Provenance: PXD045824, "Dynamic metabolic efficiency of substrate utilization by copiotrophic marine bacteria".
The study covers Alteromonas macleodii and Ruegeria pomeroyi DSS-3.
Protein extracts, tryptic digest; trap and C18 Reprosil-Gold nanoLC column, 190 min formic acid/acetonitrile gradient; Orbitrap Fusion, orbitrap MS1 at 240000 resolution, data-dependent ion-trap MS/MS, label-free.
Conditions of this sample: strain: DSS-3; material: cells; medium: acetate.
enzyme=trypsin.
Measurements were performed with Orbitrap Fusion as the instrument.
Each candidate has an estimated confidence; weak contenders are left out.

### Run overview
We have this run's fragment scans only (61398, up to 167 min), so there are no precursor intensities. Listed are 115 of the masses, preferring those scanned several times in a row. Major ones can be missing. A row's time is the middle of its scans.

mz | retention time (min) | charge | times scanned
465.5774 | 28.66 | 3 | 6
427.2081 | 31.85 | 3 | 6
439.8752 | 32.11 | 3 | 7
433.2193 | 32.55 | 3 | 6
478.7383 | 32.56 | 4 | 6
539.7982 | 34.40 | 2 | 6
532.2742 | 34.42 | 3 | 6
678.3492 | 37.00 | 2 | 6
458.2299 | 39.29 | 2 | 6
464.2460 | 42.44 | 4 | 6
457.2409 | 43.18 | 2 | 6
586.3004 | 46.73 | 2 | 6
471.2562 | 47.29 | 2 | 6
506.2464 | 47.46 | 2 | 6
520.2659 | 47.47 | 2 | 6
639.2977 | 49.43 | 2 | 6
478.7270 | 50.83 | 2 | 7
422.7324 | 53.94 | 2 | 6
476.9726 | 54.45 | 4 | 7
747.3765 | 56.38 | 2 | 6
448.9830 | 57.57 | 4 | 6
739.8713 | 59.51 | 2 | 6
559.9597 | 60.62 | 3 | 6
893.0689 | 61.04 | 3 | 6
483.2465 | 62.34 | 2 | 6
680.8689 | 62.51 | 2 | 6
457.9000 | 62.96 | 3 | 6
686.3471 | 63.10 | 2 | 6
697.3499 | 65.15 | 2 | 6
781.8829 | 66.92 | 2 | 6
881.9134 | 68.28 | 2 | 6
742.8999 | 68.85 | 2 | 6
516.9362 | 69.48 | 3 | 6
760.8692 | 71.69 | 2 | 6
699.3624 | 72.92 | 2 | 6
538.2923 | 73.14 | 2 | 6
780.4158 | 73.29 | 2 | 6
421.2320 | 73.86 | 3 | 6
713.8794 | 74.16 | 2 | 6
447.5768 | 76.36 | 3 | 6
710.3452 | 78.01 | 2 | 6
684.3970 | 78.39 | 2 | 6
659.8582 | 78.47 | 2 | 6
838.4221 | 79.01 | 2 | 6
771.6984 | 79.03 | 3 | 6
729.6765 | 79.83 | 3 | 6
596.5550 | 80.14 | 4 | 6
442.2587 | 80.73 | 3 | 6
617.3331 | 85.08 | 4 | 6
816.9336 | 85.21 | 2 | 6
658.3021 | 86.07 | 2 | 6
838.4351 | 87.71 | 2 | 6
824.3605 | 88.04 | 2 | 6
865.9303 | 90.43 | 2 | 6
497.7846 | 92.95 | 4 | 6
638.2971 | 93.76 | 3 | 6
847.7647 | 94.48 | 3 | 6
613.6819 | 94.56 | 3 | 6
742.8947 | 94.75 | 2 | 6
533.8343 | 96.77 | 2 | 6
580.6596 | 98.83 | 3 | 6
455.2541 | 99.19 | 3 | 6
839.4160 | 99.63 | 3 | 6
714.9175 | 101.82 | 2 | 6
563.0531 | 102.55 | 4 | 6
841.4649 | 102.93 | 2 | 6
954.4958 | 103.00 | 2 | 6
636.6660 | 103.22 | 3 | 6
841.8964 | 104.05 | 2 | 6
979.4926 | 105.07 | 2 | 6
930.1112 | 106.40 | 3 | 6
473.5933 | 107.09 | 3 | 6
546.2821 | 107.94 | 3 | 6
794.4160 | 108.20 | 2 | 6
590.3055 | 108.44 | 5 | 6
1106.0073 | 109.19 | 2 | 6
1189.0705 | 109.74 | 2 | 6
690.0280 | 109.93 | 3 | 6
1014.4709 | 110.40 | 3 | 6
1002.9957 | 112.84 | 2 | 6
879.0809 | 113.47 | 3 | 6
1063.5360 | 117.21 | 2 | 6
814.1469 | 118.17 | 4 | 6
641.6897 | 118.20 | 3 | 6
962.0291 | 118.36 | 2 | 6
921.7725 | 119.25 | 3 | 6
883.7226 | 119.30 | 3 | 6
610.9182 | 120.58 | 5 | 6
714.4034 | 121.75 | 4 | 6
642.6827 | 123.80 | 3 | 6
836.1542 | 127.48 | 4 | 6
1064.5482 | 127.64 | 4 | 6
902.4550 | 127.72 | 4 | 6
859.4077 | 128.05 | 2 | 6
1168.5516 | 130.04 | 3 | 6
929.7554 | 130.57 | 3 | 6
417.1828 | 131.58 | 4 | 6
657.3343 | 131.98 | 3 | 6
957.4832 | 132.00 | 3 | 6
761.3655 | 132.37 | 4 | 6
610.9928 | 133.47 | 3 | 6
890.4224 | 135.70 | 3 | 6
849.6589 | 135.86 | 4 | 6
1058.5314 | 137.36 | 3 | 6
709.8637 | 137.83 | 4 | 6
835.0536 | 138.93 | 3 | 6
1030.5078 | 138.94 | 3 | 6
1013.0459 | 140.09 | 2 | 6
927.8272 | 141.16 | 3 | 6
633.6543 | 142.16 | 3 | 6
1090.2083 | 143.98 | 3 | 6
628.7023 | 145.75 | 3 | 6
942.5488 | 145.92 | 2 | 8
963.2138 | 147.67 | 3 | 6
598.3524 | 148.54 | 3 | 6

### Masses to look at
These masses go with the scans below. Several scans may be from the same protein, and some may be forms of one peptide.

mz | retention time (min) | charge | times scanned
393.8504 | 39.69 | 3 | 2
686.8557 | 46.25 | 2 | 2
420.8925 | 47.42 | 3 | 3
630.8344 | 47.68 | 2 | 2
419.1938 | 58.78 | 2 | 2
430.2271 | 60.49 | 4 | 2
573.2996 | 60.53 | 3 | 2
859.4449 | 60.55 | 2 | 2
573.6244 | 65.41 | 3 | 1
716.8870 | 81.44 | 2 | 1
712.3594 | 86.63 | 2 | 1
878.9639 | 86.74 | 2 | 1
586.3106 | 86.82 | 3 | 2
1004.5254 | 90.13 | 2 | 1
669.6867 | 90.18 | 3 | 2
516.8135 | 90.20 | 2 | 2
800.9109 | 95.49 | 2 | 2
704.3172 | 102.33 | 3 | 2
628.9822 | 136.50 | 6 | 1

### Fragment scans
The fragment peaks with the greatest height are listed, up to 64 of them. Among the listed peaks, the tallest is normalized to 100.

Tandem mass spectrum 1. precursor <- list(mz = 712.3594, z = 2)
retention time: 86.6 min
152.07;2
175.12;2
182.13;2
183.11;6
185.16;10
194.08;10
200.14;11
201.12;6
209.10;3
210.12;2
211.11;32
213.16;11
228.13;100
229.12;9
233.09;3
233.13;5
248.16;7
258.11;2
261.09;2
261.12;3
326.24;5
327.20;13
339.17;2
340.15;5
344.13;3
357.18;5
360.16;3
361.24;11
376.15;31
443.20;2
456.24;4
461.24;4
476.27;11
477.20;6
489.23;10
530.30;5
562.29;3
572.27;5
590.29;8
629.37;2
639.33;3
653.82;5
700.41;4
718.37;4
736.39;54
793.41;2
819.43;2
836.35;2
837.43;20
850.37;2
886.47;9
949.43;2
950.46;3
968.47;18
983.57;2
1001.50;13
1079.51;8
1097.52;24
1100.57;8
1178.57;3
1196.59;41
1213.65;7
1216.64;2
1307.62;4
Candidates: {"VQVEMTPYDLTK": "very high"}
From: Translation initiation factor IF-1 (infA, Q5LLF0)
Peak assignments: 200.14 [a(2)], 201.12 [internal VE-CO], 210.12 [b(2)-H2O], 211.11 [b(2)-NH3], 228.13 [b(2)], 229.12 [internal VE], 233.09 [internal MT], 233.13 [internal PY-CO], 248.16 [y(2)], 261.09 [internal EM], 261.12 [internal PY], 327.20 [b(3)], 339.17 [internal QVE-H2O], 357.18 [internal QVE], 360.16 [internal VEM], 361.24 [y(3)], 376.15 [internal PYD], 456.24 [b(4)], 476.27 [y(4)], 477.20 [internal TPYD], 489.23 [internal PYDL], 590.29 [y(10)-NH3^2], 639.33 [y(5)], 653.82 [y(11)-H2O^2], 718.37 [y(6)-H2O], 736.39 [y(6)], 819.43 [y(7)-H2O], 837.43 [y(7)], 950.46 [y(8)-H2O], 968.47 [y(8)], 1079.51 [y(9)-H2O], 1097.52 [y(9)], 1178.57 [y(10)-H2O], 1196.59 [y(10)], 1307.62 [y(11)-NH3]

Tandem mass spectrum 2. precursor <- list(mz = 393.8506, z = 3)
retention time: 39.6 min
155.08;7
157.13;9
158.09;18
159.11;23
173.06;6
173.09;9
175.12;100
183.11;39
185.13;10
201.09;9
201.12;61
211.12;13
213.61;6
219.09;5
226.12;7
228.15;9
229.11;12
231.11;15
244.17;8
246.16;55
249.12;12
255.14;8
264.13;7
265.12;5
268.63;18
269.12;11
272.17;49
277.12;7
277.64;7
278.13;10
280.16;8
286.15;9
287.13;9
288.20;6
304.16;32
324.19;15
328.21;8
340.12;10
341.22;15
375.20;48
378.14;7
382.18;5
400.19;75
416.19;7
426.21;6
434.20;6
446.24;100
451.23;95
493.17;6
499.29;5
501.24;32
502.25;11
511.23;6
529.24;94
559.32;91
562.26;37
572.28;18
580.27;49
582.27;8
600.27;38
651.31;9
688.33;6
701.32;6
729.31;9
Candidates: {"ARGDEAEFER": "very high"}
From: Serine--tRNA ligase (serS, Q5LR07)
Peak assignments: 158.09 [y(1)-NH3], 173.06 [internal GD], 173.09 [internal EA-CO], 175.12 [y(1)], 201.09 [internal EA], 211.12 [b(2)-NH3], 226.12 [y(3)^2], 228.15 [b(2)], 249.12 [internal EF-CO], 265.12 [b(5)^2], 277.12 [internal EF], 286.15 [y(2)-H2O], 287.13 [y(2)-NH3], 304.16 [y(2)], 382.18 [b(4)-H2O], 400.19 [b(4)], 434.20 [y(3)-NH3], 451.23 [y(3)], 501.24 [a(5)], 511.23 [b(5)-H2O], 529.24 [b(5)], 562.26 [y(4)-H2O], 572.28 [a(6)], 580.27 [y(4)], 582.27 [b(6)-H2O], 600.27 [b(6)], 651.31 [y(5)], 701.32 [a(7)], 729.31 [b(7)]

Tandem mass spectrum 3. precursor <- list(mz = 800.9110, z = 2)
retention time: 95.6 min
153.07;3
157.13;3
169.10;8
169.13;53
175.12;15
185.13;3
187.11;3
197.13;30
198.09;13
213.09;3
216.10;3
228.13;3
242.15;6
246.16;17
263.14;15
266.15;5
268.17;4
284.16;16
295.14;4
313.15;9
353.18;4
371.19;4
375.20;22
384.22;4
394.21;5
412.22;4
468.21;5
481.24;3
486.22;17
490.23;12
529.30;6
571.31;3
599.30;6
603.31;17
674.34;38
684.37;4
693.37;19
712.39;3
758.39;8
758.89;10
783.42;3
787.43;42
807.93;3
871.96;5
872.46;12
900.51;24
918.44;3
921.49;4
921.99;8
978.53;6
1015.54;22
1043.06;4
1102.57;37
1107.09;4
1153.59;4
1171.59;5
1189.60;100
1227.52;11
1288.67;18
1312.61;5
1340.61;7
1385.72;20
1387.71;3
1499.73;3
Candidates: {"GSAPVSSDILALDEAR": "very high"}
From: Serine--tRNA ligase (serS, Q5LR07)
Peak assignments: 157.13 [internal LA-CO], 169.10 [internal AP], 169.13 [internal PV-CO], 175.12 [y(1)], 185.13 [internal LA], 187.11 [internal VS], 197.13 [internal PV], 198.09 [b(3)-H2O], 216.10 [b(3)], 246.16 [y(2)], 266.15 [internal PVS-H2O], 268.17 [internal APV], 284.16 [internal PVS], 295.14 [b(4)-H2O], 313.15 [b(4)], 371.19 [internal PVSS], 375.20 [y(3)], 384.22 [a(5)], 394.21 [b(5)-H2O], 412.22 [b(5)], 481.24 [b(6)-H2O], 486.22 [internal PVSSD], 490.23 [y(4)], 599.30 [internal PVSSDI], 603.31 [y(5)], 674.34 [y(6)], 684.37 [y(13)-H2O^2], 693.37 [y(13)^2], 787.43 [y(7)], 900.51 [y(8)], 1015.54 [y(9)], 1102.57 [y(10)], 1171.59 [y(11)-H2O], 1189.60 [y(11)], 1288.67 [y(12)], 1385.72 [y(13)]

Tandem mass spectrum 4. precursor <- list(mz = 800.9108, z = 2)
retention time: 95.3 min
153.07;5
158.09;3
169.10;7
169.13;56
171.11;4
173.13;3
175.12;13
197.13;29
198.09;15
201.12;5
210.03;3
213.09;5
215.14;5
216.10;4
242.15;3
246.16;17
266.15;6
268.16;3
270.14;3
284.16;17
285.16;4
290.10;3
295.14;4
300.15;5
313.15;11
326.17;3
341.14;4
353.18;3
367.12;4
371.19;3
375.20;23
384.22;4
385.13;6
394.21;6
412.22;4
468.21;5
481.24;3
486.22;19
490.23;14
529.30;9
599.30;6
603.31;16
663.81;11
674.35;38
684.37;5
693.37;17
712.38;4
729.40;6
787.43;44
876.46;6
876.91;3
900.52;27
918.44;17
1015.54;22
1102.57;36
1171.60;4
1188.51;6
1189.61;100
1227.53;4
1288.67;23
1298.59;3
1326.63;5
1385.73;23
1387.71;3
Same precursor as scan 3 and at about the same time. Shared peaks include scan 3's y(7), y(8), y(9), y(10), y(11), y(12), y(13) and y(13)^2.
Candidates: {"GSAPVSSDILALDEAR": "very high"}
From: Serine--tRNA ligase (serS, Q5LR07)
Peak assignments: 158.09 [y(1)-NH3], 169.10 [internal AP], 169.13 [internal PV-CO], 175.12 [y(1)], 197.13 [internal PV], 198.09 [b(3)-H2O], 216.10 [b(3)], 246.16 [y(2)], 266.15 [internal PVS-H2O], 268.16 [internal APV], 284.16 [internal PVS], 290.10 [internal SSD], 295.14 [b(4)-H2O], 300.15 [internal ALD], 313.15 [b(4)], 371.19 [internal PVSS], 375.20 [y(3)], 384.22 [a(5)], 394.21 [b(5)-H2O], 412.22 [b(5)], 481.24 [b(6)-H2O], 486.22 [internal PVSSD], 490.23 [y(4)], 599.30 [internal PVSSDI], 603.31 [y(5)], 674.35 [y(6)], 684.37 [y(13)-H2O^2], 693.37 [y(13)^2], 787.43 [y(7)], 900.52 [y(8)], 1015.54 [y(9)], 1102.57 [y(10)], 1171.60 [y(11)-H2O], 1189.61 [y(11)], 1288.67 [y(12)], 1385.73 [y(13)]

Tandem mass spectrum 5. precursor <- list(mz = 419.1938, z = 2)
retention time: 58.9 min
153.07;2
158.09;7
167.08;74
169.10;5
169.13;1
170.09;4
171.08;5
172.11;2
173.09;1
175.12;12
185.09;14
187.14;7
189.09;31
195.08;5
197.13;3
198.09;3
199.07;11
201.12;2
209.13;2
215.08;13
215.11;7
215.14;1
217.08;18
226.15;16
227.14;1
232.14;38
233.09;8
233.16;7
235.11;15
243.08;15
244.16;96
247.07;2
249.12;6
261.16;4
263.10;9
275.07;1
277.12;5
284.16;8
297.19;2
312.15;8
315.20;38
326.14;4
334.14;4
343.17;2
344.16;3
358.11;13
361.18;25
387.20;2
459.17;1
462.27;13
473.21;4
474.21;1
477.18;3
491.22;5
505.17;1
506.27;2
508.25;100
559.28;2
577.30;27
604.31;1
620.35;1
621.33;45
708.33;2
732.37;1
Candidates: {"EMDFAPK": "very high"}
From: Serine--tRNA ligase (serS, Q5LR07)
Peak assignments: 226.15 [y(2)-H2O], 227.14 [y(2)-NH3], 233.09 [a(2)], 243.08 [b(2)-H2O], 244.16 [y(2)], 297.19 [y(3)-H2O], 315.20 [y(3)], 334.14 [internal DFA], 358.11 [b(3)-H2O], 462.27 [y(4)], 505.17 [b(4)-H2O], 559.28 [y(5)-H2O], 577.30 [y(5)], 708.33 [y(6)]

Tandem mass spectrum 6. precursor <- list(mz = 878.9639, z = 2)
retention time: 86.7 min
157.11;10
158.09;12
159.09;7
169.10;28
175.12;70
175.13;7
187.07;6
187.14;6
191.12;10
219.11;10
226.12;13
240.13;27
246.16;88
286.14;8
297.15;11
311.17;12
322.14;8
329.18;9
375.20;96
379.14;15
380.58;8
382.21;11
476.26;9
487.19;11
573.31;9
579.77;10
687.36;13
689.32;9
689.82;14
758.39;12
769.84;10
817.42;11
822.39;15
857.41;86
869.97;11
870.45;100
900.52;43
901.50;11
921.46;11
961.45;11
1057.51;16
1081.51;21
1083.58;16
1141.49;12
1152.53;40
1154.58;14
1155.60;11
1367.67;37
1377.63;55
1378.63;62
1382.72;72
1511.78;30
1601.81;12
Relative to scan 3, this peptide measures about 156.11 Da heavier. The peaks in common include that scan's y(1), y(2), y(3) and y(8).
Candidates: {"RGSAPVSSDILALDEAR": "high"}
From: Serine--tRNA ligase (serS, Q5LR07)
Peak assignments: 157.11 [y(1)-H2O], 158.09 [y(1)-NH3], 169.10 [internal AP], 175.12 [y(1)], 246.16 [y(2)], 375.20 [y(3)], 857.41 [b(9)], 869.97 [prec-H2O^2], 870.45 [prec-NH3^2], 900.52 [y(8)], 1083.58 [b(11)], 1382.72 [b(14)], 1511.78 [b(15)]
Likely co-fragmented peptide: AFC(+57.02)PQAC(+57.02)YAGGPGPFR/2 at m/z 878.39, with 219.11 [b(2)], 379.14 [b(3)], 476.26 [y(4)], 687.36 [y(7)], 758.39 [y(8)], 921.46 [y(9)], 1152.53 [y(11)], 1377.63 [y(13)]

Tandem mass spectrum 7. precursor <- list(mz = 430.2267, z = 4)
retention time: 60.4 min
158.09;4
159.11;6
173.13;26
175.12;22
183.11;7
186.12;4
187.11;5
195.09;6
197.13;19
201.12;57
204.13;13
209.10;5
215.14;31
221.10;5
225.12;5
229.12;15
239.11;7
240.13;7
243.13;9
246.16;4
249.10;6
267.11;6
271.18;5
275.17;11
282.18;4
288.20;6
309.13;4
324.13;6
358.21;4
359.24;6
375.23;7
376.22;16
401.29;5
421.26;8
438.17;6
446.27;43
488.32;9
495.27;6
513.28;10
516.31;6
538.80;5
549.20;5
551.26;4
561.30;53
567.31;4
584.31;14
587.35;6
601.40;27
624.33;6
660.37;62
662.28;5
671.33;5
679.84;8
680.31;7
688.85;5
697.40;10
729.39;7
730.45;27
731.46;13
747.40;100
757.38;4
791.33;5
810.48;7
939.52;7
Candidates: {"VELENGHEIIAHTAGK": "very high"}
From: Translation initiation factor IF-1 (infA, Q5LLF0)
Peak assignments: 186.12 [y(2)-H2O], 187.11 [y(2)-NH3], 201.12 [a(2)], 204.13 [y(2)], 229.12 [b(2)], 275.17 [y(3)], 309.13 [internal NGH], 324.13 [internal GHE], 358.21 [y(4)-H2O], 376.22 [y(4)], 495.27 [y(5)-H2O], 513.28 [y(5)], 538.80 [y(10)^2], 567.31 [y(11)^2], 584.31 [y(6)], 624.33 [y(12)^2], 679.84 [y(13)-H2O^2], 688.85 [y(13)^2], 697.40 [y(7)], 810.48 [y(8)], 939.52 [y(9)]
Likely co-fragmented peptide: ISVDSAIR/2 at m/z 430.74, with 175.12 [y(1)], 288.20 [y(2)], 359.24 [y(3)], 446.27 [y(4)], 561.30 [y(5)], 660.37 [y(6)], 747.40 [y(7)]

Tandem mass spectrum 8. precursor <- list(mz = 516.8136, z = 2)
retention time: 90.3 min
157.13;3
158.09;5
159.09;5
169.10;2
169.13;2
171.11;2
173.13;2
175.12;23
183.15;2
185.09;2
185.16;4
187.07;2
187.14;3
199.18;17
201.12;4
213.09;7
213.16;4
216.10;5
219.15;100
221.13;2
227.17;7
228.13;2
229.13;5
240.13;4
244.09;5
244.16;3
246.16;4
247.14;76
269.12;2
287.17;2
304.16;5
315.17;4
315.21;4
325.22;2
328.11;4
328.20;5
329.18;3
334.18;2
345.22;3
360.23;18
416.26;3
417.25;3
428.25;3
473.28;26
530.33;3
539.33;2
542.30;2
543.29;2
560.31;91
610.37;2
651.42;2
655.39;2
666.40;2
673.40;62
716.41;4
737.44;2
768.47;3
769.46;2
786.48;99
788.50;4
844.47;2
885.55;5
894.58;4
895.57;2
Candidates: {"FVLLSGAVAR": "very high"}
From: Serine--tRNA ligase (serS, Q5LR07)
Peak assignments: 158.09 [y(1)-NH3], 171.11 [internal AV], 173.13 [internal LS-CO], 175.12 [y(1)], 185.16 [internal VL-CO], 199.18 [internal LL-CO], 201.12 [internal LS], 213.16 [internal VL], 216.10 [internal SGA], 219.15 [a(2)], 227.17 [internal LL], 228.13 [internal GAV], 229.13 [b(2)-H2O], 246.16 [y(2)], 247.14 [b(2)], 315.17 [internal SGAV], 328.20 [y(3)-NH3], 329.18 [internal LSGA], 345.22 [y(3)], 360.23 [b(3)], 416.26 [y(4)], 473.28 [y(5)], 542.30 [y(6)-H2O], 543.29 [y(6)-NH3], 560.31 [y(6)], 655.39 [y(7)-H2O], 673.40 [y(7)], 768.47 [y(8)-H2O], 769.46 [b(8)-H2O], 786.48 [y(8)], 885.55 [y(9)]

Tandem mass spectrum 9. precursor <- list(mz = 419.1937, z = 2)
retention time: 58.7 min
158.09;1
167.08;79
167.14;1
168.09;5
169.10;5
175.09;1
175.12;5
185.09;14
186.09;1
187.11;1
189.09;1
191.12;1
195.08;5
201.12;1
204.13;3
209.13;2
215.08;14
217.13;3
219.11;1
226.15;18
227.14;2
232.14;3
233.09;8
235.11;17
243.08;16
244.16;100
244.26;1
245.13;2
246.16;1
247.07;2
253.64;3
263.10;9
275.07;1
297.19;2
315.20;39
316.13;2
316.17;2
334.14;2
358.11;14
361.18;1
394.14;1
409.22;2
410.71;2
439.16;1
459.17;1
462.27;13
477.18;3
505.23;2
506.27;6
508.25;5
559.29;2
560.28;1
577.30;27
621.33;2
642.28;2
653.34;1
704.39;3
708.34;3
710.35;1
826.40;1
The same precursor as scan 5 and at about the same time. Recurring here: scan 5's y(2), y(3), y(4), y(5) and y(6).
Candidates: {"EMDFAPK": "very high"}
From: Serine--tRNA ligase (serS, Q5LR07)
Peak assignments: 169.10 [internal AP], 191.12 [internal FA-CO], 219.11 [internal FA], 226.15 [y(2)-H2O], 227.14 [y(2)-NH3], 233.09 [a(2)], 235.11 [internal DF-CO], 243.08 [b(2)-H2O], 244.16 [y(2)], 247.07 [internal MD], 263.10 [internal DF], 297.19 [y(3)-H2O], 315.20 [y(3)], 316.17 [internal FAP], 334.14 [internal DFA], 358.11 [b(3)-H2O], 394.14 [internal MDF], 462.27 [y(4)], 559.29 [y(5)-H2O], 577.30 [y(5)], 708.34 [y(6)]

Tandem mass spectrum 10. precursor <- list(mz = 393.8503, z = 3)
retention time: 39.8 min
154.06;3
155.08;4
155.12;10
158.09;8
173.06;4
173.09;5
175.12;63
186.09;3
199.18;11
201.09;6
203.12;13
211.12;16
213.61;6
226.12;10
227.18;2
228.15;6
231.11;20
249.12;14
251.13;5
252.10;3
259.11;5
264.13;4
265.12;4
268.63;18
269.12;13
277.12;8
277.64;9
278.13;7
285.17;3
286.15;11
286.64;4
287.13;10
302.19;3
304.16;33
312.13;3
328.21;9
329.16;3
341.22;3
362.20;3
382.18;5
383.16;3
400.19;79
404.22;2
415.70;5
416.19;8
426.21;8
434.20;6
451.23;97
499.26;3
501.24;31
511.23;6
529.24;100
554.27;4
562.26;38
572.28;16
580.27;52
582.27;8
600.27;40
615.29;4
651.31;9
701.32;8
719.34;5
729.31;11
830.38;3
The same precursor as scan 2 and at about the same time. Shared peaks include that scan's b(6), b(7), y(1), y(2), y(3), y(3)^2, y(4) and y(5).
Candidates: {"ARGDEAEFER": "very high"}
From: Serine--tRNA ligase (serS, Q5LR07)
Peak assignments: 158.09 [y(1)-NH3], 173.06 [internal GD], 173.09 [internal EA-CO], 175.12 [y(1)], 201.09 [internal EA], 211.12 [b(2)-NH3], 226.12 [y(3)^2], 228.15 [b(2)], 249.12 [internal EF-CO], 259.11 [internal EF-H2O], 265.12 [b(5)^2], 277.12 [internal EF], 285.17 [b(3)], 286.15 [y(2)-H2O], 287.13 [y(2)-NH3], 304.16 [y(2)], 329.16 [internal RGD], 382.18 [b(4)-H2O], 383.16 [b(4)-NH3], 400.19 [b(4)], 434.20 [y(3)-NH3], 451.23 [y(3)], 501.24 [a(5)], 511.23 [b(5)-H2O], 529.24 [b(5)], 562.26 [y(4)-H2O], 572.28 [a(6)], 580.27 [y(4)], 582.27 [b(6)-H2O], 600.27 [b(6)], 651.31 [y(5)], 701.32 [a(7)], 729.31 [b(7)]

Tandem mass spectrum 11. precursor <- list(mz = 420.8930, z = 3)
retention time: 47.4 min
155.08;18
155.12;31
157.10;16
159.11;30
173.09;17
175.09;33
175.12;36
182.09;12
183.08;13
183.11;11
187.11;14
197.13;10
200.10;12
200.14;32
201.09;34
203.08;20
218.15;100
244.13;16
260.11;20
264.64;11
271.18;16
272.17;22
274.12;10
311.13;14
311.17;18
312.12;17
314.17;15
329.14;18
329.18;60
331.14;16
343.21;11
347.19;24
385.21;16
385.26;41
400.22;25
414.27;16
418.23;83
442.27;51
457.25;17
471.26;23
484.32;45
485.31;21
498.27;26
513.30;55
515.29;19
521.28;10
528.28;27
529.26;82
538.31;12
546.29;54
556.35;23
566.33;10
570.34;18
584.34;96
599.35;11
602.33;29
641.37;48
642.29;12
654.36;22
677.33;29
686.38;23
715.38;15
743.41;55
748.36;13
Candidates: {"KAEIAAMQAEAK": "very high"}
From: Serine--tRNA ligase (serS, Q5LR07)
Peak assignments: 173.09 [internal AE-CO], 175.09 [internal AM-CO], 183.08 [internal AE-H2O], 183.11 [b(2)-NH3], 200.10 [internal QA], 200.14 [b(2)], 201.09 [internal AE], 203.08 [internal AM], 218.15 [y(2)], 260.11 [internal MQ], 264.64 [y(5)-H2O^2], 274.12 [internal AAM], 311.13 [internal QAE-H2O], 311.17 [b(3)-H2O], 314.17 [internal AEI], 329.14 [internal QAE], 329.18 [b(3)], 331.14 [internal AMQ], 347.19 [y(3)], 385.21 [internal AEIA], 414.27 [a(4)], 418.23 [y(4)], 442.27 [b(4)], 485.31 [a(5)], 513.30 [b(5)], 528.28 [y(5)-H2O], 529.26 [y(5)-NH3], 546.29 [y(5)], 556.35 [a(6)], 566.33 [b(6)-H2O], 584.34 [b(6)], 677.33 [y(6)], 715.38 [b(7)], 748.36 [y(7)]

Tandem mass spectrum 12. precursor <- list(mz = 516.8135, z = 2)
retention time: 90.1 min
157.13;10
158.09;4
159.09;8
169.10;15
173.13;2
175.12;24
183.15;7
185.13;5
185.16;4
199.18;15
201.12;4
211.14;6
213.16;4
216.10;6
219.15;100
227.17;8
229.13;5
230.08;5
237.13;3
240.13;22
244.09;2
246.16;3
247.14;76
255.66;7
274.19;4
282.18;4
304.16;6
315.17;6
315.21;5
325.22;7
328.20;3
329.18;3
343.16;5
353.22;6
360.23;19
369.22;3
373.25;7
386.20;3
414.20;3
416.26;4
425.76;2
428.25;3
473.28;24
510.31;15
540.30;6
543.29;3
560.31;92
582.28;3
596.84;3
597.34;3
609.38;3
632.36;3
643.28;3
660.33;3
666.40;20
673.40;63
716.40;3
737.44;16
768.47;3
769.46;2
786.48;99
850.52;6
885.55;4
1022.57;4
The same precursor as scan 8 and at about the same time. Shared peaks include that scan's y(1), y(2), y(4), y(5), y(6), y(7), y(8) and y(9).
Candidates: {"FVLLSGAVAR": "very high"}
From: Serine--tRNA ligase (serS, Q5LR07)
Peak assignments: 158.09 [y(1)-NH3], 173.13 [internal LS-CO], 175.12 [y(1)], 185.16 [internal VL-CO], 199.18 [internal LL-CO], 201.12 [internal LS], 213.16 [internal VL], 216.10 [internal SGA], 219.15 [a(2)], 227.17 [internal LL], 229.13 [b(2)-H2O], 246.16 [y(2)], 247.14 [b(2)], 315.17 [internal SGAV], 328.20 [y(3)-NH3], 329.18 [internal LSGA], 360.23 [b(3)], 416.26 [y(4)], 473.28 [y(5)], 543.29 [y(6)-NH3], 560.31 [y(6)], 673.40 [y(7)], 768.47 [y(8)-H2O], 769.46 [b(8)-H2O], 786.48 [y(8)], 885.55 [y(9)]
Likely co-fragmented peptide: LPAAIGGDLAGVHVVR/3 at m/z 515.64, with 211.14 [b(2)], 274.19 [y(2)], 282.18 [b(3)], 353.22 [b(4)], 373.25 [y(3)], 510.31 [y(4)], 609.38 [y(5)], 666.40 [y(6)], 737.44 [y(7)], 850.52 [y(8)], 1022.57 [y(10)]

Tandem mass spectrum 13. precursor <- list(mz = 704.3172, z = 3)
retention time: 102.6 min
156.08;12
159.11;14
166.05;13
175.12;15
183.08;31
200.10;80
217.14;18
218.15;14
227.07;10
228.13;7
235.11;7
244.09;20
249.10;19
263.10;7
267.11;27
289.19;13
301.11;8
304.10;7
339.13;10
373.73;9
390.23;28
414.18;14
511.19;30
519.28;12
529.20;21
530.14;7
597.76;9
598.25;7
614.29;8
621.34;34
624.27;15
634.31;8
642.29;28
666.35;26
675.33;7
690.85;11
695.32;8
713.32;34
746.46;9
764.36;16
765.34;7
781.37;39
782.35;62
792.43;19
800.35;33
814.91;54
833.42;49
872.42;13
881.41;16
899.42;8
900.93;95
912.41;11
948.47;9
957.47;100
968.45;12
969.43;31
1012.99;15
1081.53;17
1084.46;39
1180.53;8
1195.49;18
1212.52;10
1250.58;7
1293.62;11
Candidates: {"EHFDLASVQDGMDFETAAK": "very high"}
From: Serine--tRNA ligase (serS, Q5LR07)
Peak assignments: 218.15 [y(2)], 228.13 [internal VQ], 235.11 [internal FD-CO], 244.09 [internal QD], 249.10 [b(2)-H2O], 263.10 [internal FD], 267.11 [b(2)], 289.19 [y(3)], 301.11 [internal QDG], 304.10 [internal DGM], 390.23 [y(4)], 414.18 [b(3)], 511.19 [b(4)-H2O], 519.28 [y(5)], 529.20 [b(4)], 597.76 [y(11)-H2O^2], 598.25 [y(11)-NH3^2], 614.29 [a(5)], 624.27 [b(5)-H2O], 642.29 [b(5)], 666.35 [y(6)], 695.32 [b(6)-H2O], 713.32 [b(6)], 781.37 [y(7)], 782.35 [b(7)-H2O], 800.35 [b(7)], 881.41 [b(8)-H2O], 899.42 [b(8)], 912.41 [y(8)], 969.43 [y(9)], 1084.46 [y(10)], 1195.49 [y(11)-NH3], 1212.52 [y(11)]

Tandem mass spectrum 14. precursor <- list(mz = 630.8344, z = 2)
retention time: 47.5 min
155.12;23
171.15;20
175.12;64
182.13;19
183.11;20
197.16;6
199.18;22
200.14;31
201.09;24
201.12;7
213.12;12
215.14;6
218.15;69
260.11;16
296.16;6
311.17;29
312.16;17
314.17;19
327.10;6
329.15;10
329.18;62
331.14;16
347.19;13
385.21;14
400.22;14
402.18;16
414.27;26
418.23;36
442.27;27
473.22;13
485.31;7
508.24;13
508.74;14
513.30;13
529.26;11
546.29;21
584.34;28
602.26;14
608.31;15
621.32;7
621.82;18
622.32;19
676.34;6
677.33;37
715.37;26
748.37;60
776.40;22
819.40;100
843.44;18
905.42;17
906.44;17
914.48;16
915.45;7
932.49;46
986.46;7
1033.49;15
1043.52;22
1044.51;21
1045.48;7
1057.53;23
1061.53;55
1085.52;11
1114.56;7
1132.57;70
Same neutral mass as scan 11, at another charge and at about the same time. Shared peaks include scan 11's b(5), b(6), y(2), y(3), y(4), y(5), y(6) and y(7).
Candidates: {"KAEIAAMQAEAK": "very high"}
From: Serine--tRNA ligase (serS, Q5LR07)
Peak assignments: 182.13 [b(2)-H2O], 183.11 [b(2)-NH3], 200.14 [b(2)], 201.09 [internal AE], 201.12 [y(2)-NH3], 218.15 [y(2)], 260.11 [internal MQ], 296.16 [internal AEI-H2O], 311.17 [b(3)-H2O], 312.16 [b(3)-NH3], 314.17 [internal AEI], 329.15 [internal QAE], 329.18 [b(3)], 331.14 [internal AMQ], 347.19 [y(3)], 385.21 [internal AEIA], 400.22 [y(4)-H2O], 402.18 [internal AAMQ], 414.27 [a(4)], 418.23 [y(4)], 442.27 [b(4)], 485.31 [a(5)], 513.30 [b(5)], 529.26 [y(5)-NH3], 546.29 [y(5)], 584.34 [b(6)], 622.32 [prec-NH3^2], 677.33 [y(6)], 748.37 [y(7)], 819.40 [y(8)], 843.44 [b(8)], 914.48 [b(9)], 932.49 [y(9)], 1043.52 [b(10)], 1044.51 [y(10)-NH3], 1061.53 [y(10)], 1114.56 [b(11)], 1132.57 [y(11)]

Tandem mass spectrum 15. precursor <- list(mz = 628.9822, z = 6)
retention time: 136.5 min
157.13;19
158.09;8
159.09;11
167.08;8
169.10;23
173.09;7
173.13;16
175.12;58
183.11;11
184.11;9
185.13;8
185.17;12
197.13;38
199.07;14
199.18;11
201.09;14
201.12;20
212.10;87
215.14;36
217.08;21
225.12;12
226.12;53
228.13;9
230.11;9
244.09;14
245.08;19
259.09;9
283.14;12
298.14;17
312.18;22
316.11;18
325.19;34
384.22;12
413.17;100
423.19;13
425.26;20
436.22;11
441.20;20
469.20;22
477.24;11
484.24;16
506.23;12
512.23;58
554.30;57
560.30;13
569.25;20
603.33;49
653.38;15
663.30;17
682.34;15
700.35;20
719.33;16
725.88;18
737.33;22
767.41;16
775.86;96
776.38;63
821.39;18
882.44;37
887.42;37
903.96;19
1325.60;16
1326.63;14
Candidates: {"ELDTQLSELLAGLPNLPAEDVPQGADEADNVELHR": "high"}
From: Serine--tRNA ligase (serS, Q5LR07)
Peak assignments: 158.09 [y(1)-NH3], 175.12 [y(1)], 215.14 [a(2)], 225.12 [b(2)-H2O], 244.09 [internal GAD], 283.14 [internal PQG], 298.14 [internal PAE], 312.18 [y(2)], 316.11 [internal AED], 325.19 [internal LPN], 384.22 [y(6)^2], 413.17 [internal PAED], 425.26 [y(3)], 441.20 [b(4)-H2O], 469.20 [internal PQGAD], 477.24 [y(8)^2], 512.23 [internal PAEDV], 554.30 [y(4)], 569.25 [b(5)-H2O], 653.38 [y(5)], 663.30 [y(12)^2], 682.34 [b(6)-H2O], 700.35 [b(6)], 767.41 [y(6)], 775.86 [y(14)^2], 882.44 [y(7)], 1325.60 [y(12)]

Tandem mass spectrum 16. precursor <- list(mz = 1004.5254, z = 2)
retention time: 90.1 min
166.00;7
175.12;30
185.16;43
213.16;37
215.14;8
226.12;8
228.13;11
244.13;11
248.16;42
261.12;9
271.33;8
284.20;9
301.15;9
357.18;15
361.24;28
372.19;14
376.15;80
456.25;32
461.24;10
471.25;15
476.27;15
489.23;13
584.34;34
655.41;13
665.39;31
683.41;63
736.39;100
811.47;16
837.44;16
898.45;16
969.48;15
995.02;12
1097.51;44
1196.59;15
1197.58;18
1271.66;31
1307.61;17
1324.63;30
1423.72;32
Candidates: {"VLAGDKVQVEMTPYDLTK isolated at M+1": "very high"}
From: Translation initiation factor IF-1 (infA, Q5LLF0)
Peak assignments: 185.16 [a(2)], 213.16 [b(2)], 215.14 [internal LT], 228.13 [internal VQ], 244.13 [internal DK], 248.16 [y(2)], 284.20 [b(3)], 301.15 [internal GDK], 357.18 [internal QVE], 361.24 [y(3)], 372.19 [internal AGDK], 376.15 [internal PYD], 456.25 [b(5)], 471.25 [internal DKVQ], 476.27 [y(4)], 489.23 [internal PYDL], 584.34 [b(6)], 655.41 [a(7)], 665.39 [b(7)-H2O], 683.41 [b(7)], 736.39 [y(6)], 811.47 [b(8)], 837.44 [y(7)], 995.02 [prec-H2O^2], 1097.51 [y(9)], 1196.59 [y(10)], 1197.58 [y(10) M+1], 1271.66 [b(12)], 1307.61 [y(11)-NH3], 1324.63 [y(11)], 1423.72 [y(12)]

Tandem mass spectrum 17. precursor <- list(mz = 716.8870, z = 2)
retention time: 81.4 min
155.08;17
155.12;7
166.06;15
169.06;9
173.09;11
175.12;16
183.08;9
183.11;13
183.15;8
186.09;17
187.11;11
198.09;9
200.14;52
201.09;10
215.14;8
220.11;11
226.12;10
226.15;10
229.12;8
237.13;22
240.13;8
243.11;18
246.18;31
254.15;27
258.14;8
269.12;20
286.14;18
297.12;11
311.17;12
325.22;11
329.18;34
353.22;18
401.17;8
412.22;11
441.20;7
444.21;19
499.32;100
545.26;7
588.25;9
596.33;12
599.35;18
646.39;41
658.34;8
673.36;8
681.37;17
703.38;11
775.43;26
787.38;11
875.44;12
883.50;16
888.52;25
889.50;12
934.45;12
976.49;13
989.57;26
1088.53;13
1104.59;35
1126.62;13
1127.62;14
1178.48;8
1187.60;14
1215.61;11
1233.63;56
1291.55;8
Candidates: {"AKEDTLEFPGVVK": "very high"}
From: Translation initiation factor IF-1 (infA, Q5LLF0)
Peak assignments: 155.08 [internal PG], 183.11 [b(2)-NH3], 200.14 [b(2)], 215.14 [internal TL], 240.13 [internal KE-H2O], 246.18 [y(2)], 254.15 [internal PGV], 258.14 [internal KE], 311.17 [b(3)-H2O], 329.18 [b(3)], 353.22 [internal PGVV], 444.21 [b(4)], 499.32 [y(5)], 545.26 [b(5)], 646.39 [y(6)], 658.34 [b(6)], 681.37 [y(12)^2], 775.43 [y(7)], 787.38 [b(7)], 888.52 [y(8)], 934.45 [b(8)], 989.57 [y(9)], 1088.53 [b(10)], 1104.59 [y(10)], 1187.60 [b(11)], 1215.61 [y(11)-H2O], 1233.63 [y(11)]

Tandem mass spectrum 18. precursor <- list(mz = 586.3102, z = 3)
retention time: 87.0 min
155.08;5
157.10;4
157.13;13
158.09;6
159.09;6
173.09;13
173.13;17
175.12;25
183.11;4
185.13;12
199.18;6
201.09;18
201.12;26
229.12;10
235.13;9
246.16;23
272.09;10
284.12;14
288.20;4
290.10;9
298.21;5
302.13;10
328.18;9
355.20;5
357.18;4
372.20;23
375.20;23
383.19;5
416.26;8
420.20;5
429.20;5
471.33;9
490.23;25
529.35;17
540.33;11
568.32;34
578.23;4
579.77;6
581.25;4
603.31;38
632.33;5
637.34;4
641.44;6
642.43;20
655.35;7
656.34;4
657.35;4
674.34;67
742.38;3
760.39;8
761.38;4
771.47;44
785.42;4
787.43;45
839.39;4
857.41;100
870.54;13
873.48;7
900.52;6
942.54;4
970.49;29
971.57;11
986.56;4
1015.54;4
The same neutral mass as scan 6, in a different charge state and at about the same time. The peaks in common include scan 6's b(9), y(1), y(2), y(3) and y(8).
Candidates: {"RGSAPVSSDILALDEAR": "very high"}
From: Serine--tRNA ligase (serS, Q5LR07)
Peak assignments: 157.13 [internal LA-CO], 158.09 [y(1)-NH3], 173.09 [internal EA-CO], 175.12 [y(1)], 185.13 [internal LA], 201.09 [internal EA], 201.12 [internal DI-CO], 229.12 [internal DI], 235.13 [b(5)^2], 246.16 [y(2)], 272.09 [internal SSD-H2O], 290.10 [internal SSD], 298.21 [internal ILA], 328.18 [b(7)^2], 355.20 [internal SAPV], 357.18 [y(3)-H2O], 372.20 [b(4)], 375.20 [y(3)], 420.20 [b(9)-H2O^2], 429.20 [b(9)^2], 490.23 [y(4)], 540.33 [a(6)], 568.32 [b(6)], 603.31 [y(5)], 637.34 [b(7)-H2O], 655.35 [b(7)], 674.34 [y(6)], 742.38 [b(8)], 787.43 [y(7)], 839.39 [b(9)-H2O], 857.41 [b(9)], 900.52 [y(8)], 970.49 [b(10)], 1015.54 [y(9)]

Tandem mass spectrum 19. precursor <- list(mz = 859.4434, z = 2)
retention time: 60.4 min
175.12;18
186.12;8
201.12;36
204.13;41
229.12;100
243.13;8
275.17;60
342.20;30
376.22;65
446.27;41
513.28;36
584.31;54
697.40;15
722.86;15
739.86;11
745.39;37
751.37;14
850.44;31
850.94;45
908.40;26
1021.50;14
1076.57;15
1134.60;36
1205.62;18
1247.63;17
Same neutral mass as scan 7, at another charge and at about the same time. The peaks in common include scan 7's b(2), y(2), y(3), y(4), y(5), y(6) and y(7).
Candidates: {"VELENGHEIIAHTAGK": "very high"}
From: Translation initiation factor IF-1 (infA, Q5LLF0)
Peak assignments: 186.12 [y(2)-H2O], 201.12 [a(2)], 204.13 [y(2)], 229.12 [b(2)], 243.13 [internal EL], 275.17 [y(3)], 342.20 [b(3)], 376.22 [y(4)], 513.28 [y(5)], 584.31 [y(6)], 697.40 [y(7)], 745.39 [y(14)^2], 850.44 [prec-H2O^2], 850.94 [prec-NH3^2], 908.40 [b(8)], 1021.50 [b(9)], 1076.57 [y(10)], 1134.60 [b(10)], 1205.62 [b(11)], 1247.63 [y(12)]

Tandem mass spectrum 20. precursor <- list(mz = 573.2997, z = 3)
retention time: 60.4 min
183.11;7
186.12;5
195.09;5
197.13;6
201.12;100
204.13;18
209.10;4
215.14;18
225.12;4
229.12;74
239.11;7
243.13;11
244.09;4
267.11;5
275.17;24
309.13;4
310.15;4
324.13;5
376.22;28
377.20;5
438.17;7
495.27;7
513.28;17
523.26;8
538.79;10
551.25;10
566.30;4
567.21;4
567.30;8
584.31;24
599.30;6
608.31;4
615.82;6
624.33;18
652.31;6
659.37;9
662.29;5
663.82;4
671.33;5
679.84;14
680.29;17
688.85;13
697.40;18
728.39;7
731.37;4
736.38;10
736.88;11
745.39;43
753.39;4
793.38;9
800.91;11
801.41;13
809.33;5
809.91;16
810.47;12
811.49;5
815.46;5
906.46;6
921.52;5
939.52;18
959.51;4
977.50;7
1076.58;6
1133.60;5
The same neutral mass as scan 7, at another charge and at about the same time. Recurring here: that scan's y(5), y(6), y(7), y(9), y(10)^2, y(11)^2, y(12)^2 and y(13)^2.
Candidates: {"VELENGHEIIAHTAGK": "very high"}
From: Translation initiation factor IF-1 (infA, Q5LLF0)
Peak assignments: 186.12 [y(2)-H2O], 195.09 [internal GH], 201.12 [a(2)], 204.13 [y(2)], 209.10 [internal AH], 215.14 [internal EL-CO], 225.12 [internal EL-H2O], 229.12 [b(2)], 239.11 [internal HT], 243.13 [internal EL], 267.11 [internal HE], 275.17 [y(3)], 309.13 [internal NGH], 310.15 [internal AHT], 324.13 [internal GHE], 376.22 [y(4)], 495.27 [y(5)-H2O], 513.28 [y(5)], 538.79 [y(10)^2], 566.30 [y(6)-H2O], 567.30 [y(11)^2], 584.31 [y(6)], 615.82 [y(12)-NH3^2], 624.33 [y(12)^2], 679.84 [y(13)-H2O^2], 688.85 [y(13)^2], 697.40 [y(7)], 736.38 [y(14)-H2O^2], 736.88 [y(14)-NH3^2], 745.39 [y(14)^2], 800.91 [y(15)-H2O^2], 801.41 [y(15)-H2O^2 M+1], 809.91 [y(15)^2], 921.52 [y(9)-H2O], 939.52 [y(9)], 1076.58 [y(10)], 1133.60 [y(11)]
Likely co-fragmented peptide: ADGSGVDLANVK/2 at m/z 573.29, with 244.09 [b(3)], 659.37 [y(6)], 815.46 [y(8)], 959.51 [y(10)]

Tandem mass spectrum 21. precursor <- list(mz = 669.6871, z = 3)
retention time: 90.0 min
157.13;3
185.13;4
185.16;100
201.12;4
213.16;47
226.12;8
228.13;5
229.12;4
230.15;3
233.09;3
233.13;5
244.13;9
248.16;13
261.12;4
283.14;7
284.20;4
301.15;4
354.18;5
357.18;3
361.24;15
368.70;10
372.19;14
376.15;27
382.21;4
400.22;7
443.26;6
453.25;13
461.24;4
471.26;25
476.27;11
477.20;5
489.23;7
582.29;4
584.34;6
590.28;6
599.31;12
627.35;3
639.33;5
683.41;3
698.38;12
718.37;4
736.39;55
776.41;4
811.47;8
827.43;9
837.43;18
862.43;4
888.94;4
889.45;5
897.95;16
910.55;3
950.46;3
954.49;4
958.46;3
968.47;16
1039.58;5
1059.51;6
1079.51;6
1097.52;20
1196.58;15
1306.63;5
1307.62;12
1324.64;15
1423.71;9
Compared with scan 1, the neutral mass is about 583.34 Da heavier. Shared peaks include scan 1's y(3), y(4), y(5), y(6), y(7), y(8), y(9) and y(10). Shifted by that mass: that scan's b(2) to 811.47 (b(8) here), b(4) to 1039.58 (b(10) here).
Candidates: {"VLAGDKVQVEMTPYDLTK": "very high"}
From: Translation initiation factor IF-1 (infA, Q5LLF0)
Peak assignments: 185.16 [a(2)], 201.12 [internal VE-CO], 213.16 [b(2)], 228.13 [internal VQ], 229.12 [internal VE], 230.15 [y(2)-H2O], 233.09 [internal MT], 233.13 [internal PY-CO], 244.13 [internal DK], 248.16 [y(2)], 261.12 [internal PY], 284.20 [b(3)], 301.15 [internal GDK], 357.18 [internal QVE], 361.24 [y(3)], 368.70 [y(6)^2], 372.19 [internal AGDK], 376.15 [internal PYD], 400.22 [internal GDKV], 471.26 [internal DKVQ], 476.27 [y(4)], 477.20 [internal TPYD], 489.23 [internal PYDL], 584.34 [b(6)], 590.28 [y(10)-NH3^2], 639.33 [y(5)], 683.41 [b(7)], 718.37 [y(6)-H2O], 736.39 [y(6)], 776.41 [y(13)^2], 811.47 [b(8)], 837.43 [y(7)], 862.43 [y(15)^2], 888.94 [y(16)-H2O^2], 889.45 [y(16)-H2O^2 M+1], 897.95 [y(16)^2], 950.46 [y(8)-H2O], 954.49 [y(17)^2], 968.47 [y(8)], 1039.58 [b(10)], 1079.51 [y(9)-H2O], 1097.52 [y(9)], 1196.58 [y(10)], 1306.63 [y(11)-H2O], 1307.62 [y(11)-NH3], 1324.64 [y(11)], 1423.71 [y(12)]

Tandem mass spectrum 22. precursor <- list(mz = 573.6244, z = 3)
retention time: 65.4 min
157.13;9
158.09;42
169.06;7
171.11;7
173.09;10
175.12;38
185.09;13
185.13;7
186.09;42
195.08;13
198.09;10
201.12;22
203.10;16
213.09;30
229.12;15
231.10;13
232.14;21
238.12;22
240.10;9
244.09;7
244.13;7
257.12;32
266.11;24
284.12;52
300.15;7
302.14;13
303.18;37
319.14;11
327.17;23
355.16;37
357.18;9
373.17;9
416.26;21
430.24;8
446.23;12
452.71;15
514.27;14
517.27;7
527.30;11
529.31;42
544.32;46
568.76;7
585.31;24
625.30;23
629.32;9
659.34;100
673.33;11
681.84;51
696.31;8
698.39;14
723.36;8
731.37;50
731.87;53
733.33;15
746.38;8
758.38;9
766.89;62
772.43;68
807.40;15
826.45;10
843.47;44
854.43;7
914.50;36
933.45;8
Candidates: no reliable match

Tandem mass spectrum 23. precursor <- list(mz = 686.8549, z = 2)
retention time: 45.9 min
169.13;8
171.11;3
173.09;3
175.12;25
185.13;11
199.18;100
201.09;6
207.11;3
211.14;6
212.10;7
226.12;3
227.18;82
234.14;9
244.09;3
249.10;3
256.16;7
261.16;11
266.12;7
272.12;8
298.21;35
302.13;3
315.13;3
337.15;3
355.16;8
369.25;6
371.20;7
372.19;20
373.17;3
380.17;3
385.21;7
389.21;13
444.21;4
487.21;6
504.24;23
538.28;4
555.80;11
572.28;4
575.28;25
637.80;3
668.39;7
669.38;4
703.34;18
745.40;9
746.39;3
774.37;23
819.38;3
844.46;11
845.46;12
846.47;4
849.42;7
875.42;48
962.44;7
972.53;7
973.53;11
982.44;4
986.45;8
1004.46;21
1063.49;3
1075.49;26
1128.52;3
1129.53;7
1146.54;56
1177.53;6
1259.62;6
Candidates: {"ILAAETAQADQNK": "very high"}
From: Serine--tRNA ligase (serS, Q5LR07)
Peak assignments: 173.09 [internal TA], 185.13 [internal LA], 199.18 [a(2)], 201.09 [internal AE], 227.18 [b(2)], 244.09 [internal DQ], 256.16 [internal LAA], 261.16 [y(2)], 272.12 [internal AAE], 298.21 [b(3)], 302.13 [internal AET], 315.13 [internal QAD], 369.25 [b(4)], 371.20 [y(3)-H2O], 372.19 [y(3)-NH3], 373.17 [internal AAET], 385.21 [internal LAAE], 389.21 [y(3)], 487.21 [y(4)-NH3], 504.24 [y(4)], 575.28 [y(5)], 703.34 [y(6)], 774.37 [y(7)], 875.42 [y(8)], 986.45 [y(9)-H2O], 1004.46 [y(9)], 1075.49 [y(10)], 1128.52 [y(11)-H2O], 1146.54 [y(11)], 1259.62 [y(12)]

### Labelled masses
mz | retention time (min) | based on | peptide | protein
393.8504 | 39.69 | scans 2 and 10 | ARGDEAEFER | serS
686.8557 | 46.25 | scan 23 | ILAAETAQADQNK | serS
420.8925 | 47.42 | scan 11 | KAEIAAMQAEAK | serS
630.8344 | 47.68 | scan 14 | KAEIAAMQAEAK | serS
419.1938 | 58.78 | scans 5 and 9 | EMDFAPK | serS
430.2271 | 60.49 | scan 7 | VELENGHEIIAHTAGK | infA
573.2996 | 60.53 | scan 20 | VELENGHEIIAHTAGK | infA
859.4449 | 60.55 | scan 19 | VELENGHEIIAHTAGK | infA
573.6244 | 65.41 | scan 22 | unassigned | -
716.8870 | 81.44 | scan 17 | AKEDTLEFPGVVK | infA
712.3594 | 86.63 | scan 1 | VQVEMTPYDLTK | infA
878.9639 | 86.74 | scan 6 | RGSAPVSSDILALDEAR | serS
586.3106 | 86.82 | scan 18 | RGSAPVSSDILALDEAR | serS
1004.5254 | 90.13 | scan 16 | VLAGDKVQVEMTPYDLTK isolated at M+1 | infA
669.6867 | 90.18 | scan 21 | VLAGDKVQVEMTPYDLTK | infA
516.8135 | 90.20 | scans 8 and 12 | FVLLSGAVAR | serS
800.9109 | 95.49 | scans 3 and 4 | GSAPVSSDILALDEAR | serS
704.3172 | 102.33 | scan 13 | EHFDLASVQDGMDFETAAK | serS
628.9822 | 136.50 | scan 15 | ELDTQLSELLAGLPNLPAEDVPQGADEADNVELHR | serS

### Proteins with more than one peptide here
- Scans 1, 7, 16, 17, 19, 20 and 21: 4 peptides of Translation initiation factor IF-1 (infA, Q5LLF0). These scans cover residues 2-14, 24-39 and 47-64 of its 72 residues.
- Scans 2, 3, 4, 5, 6, 8, 9, 10, 11, 12, 13, 14, 15, 18 and 23: 9 peptides of Serine--tRNA ligase (serS, Q5LR07). These scans cover residues 21-37, 41-53, 63-72, 81-127, 133-158 and 164-173 of its 430 residues.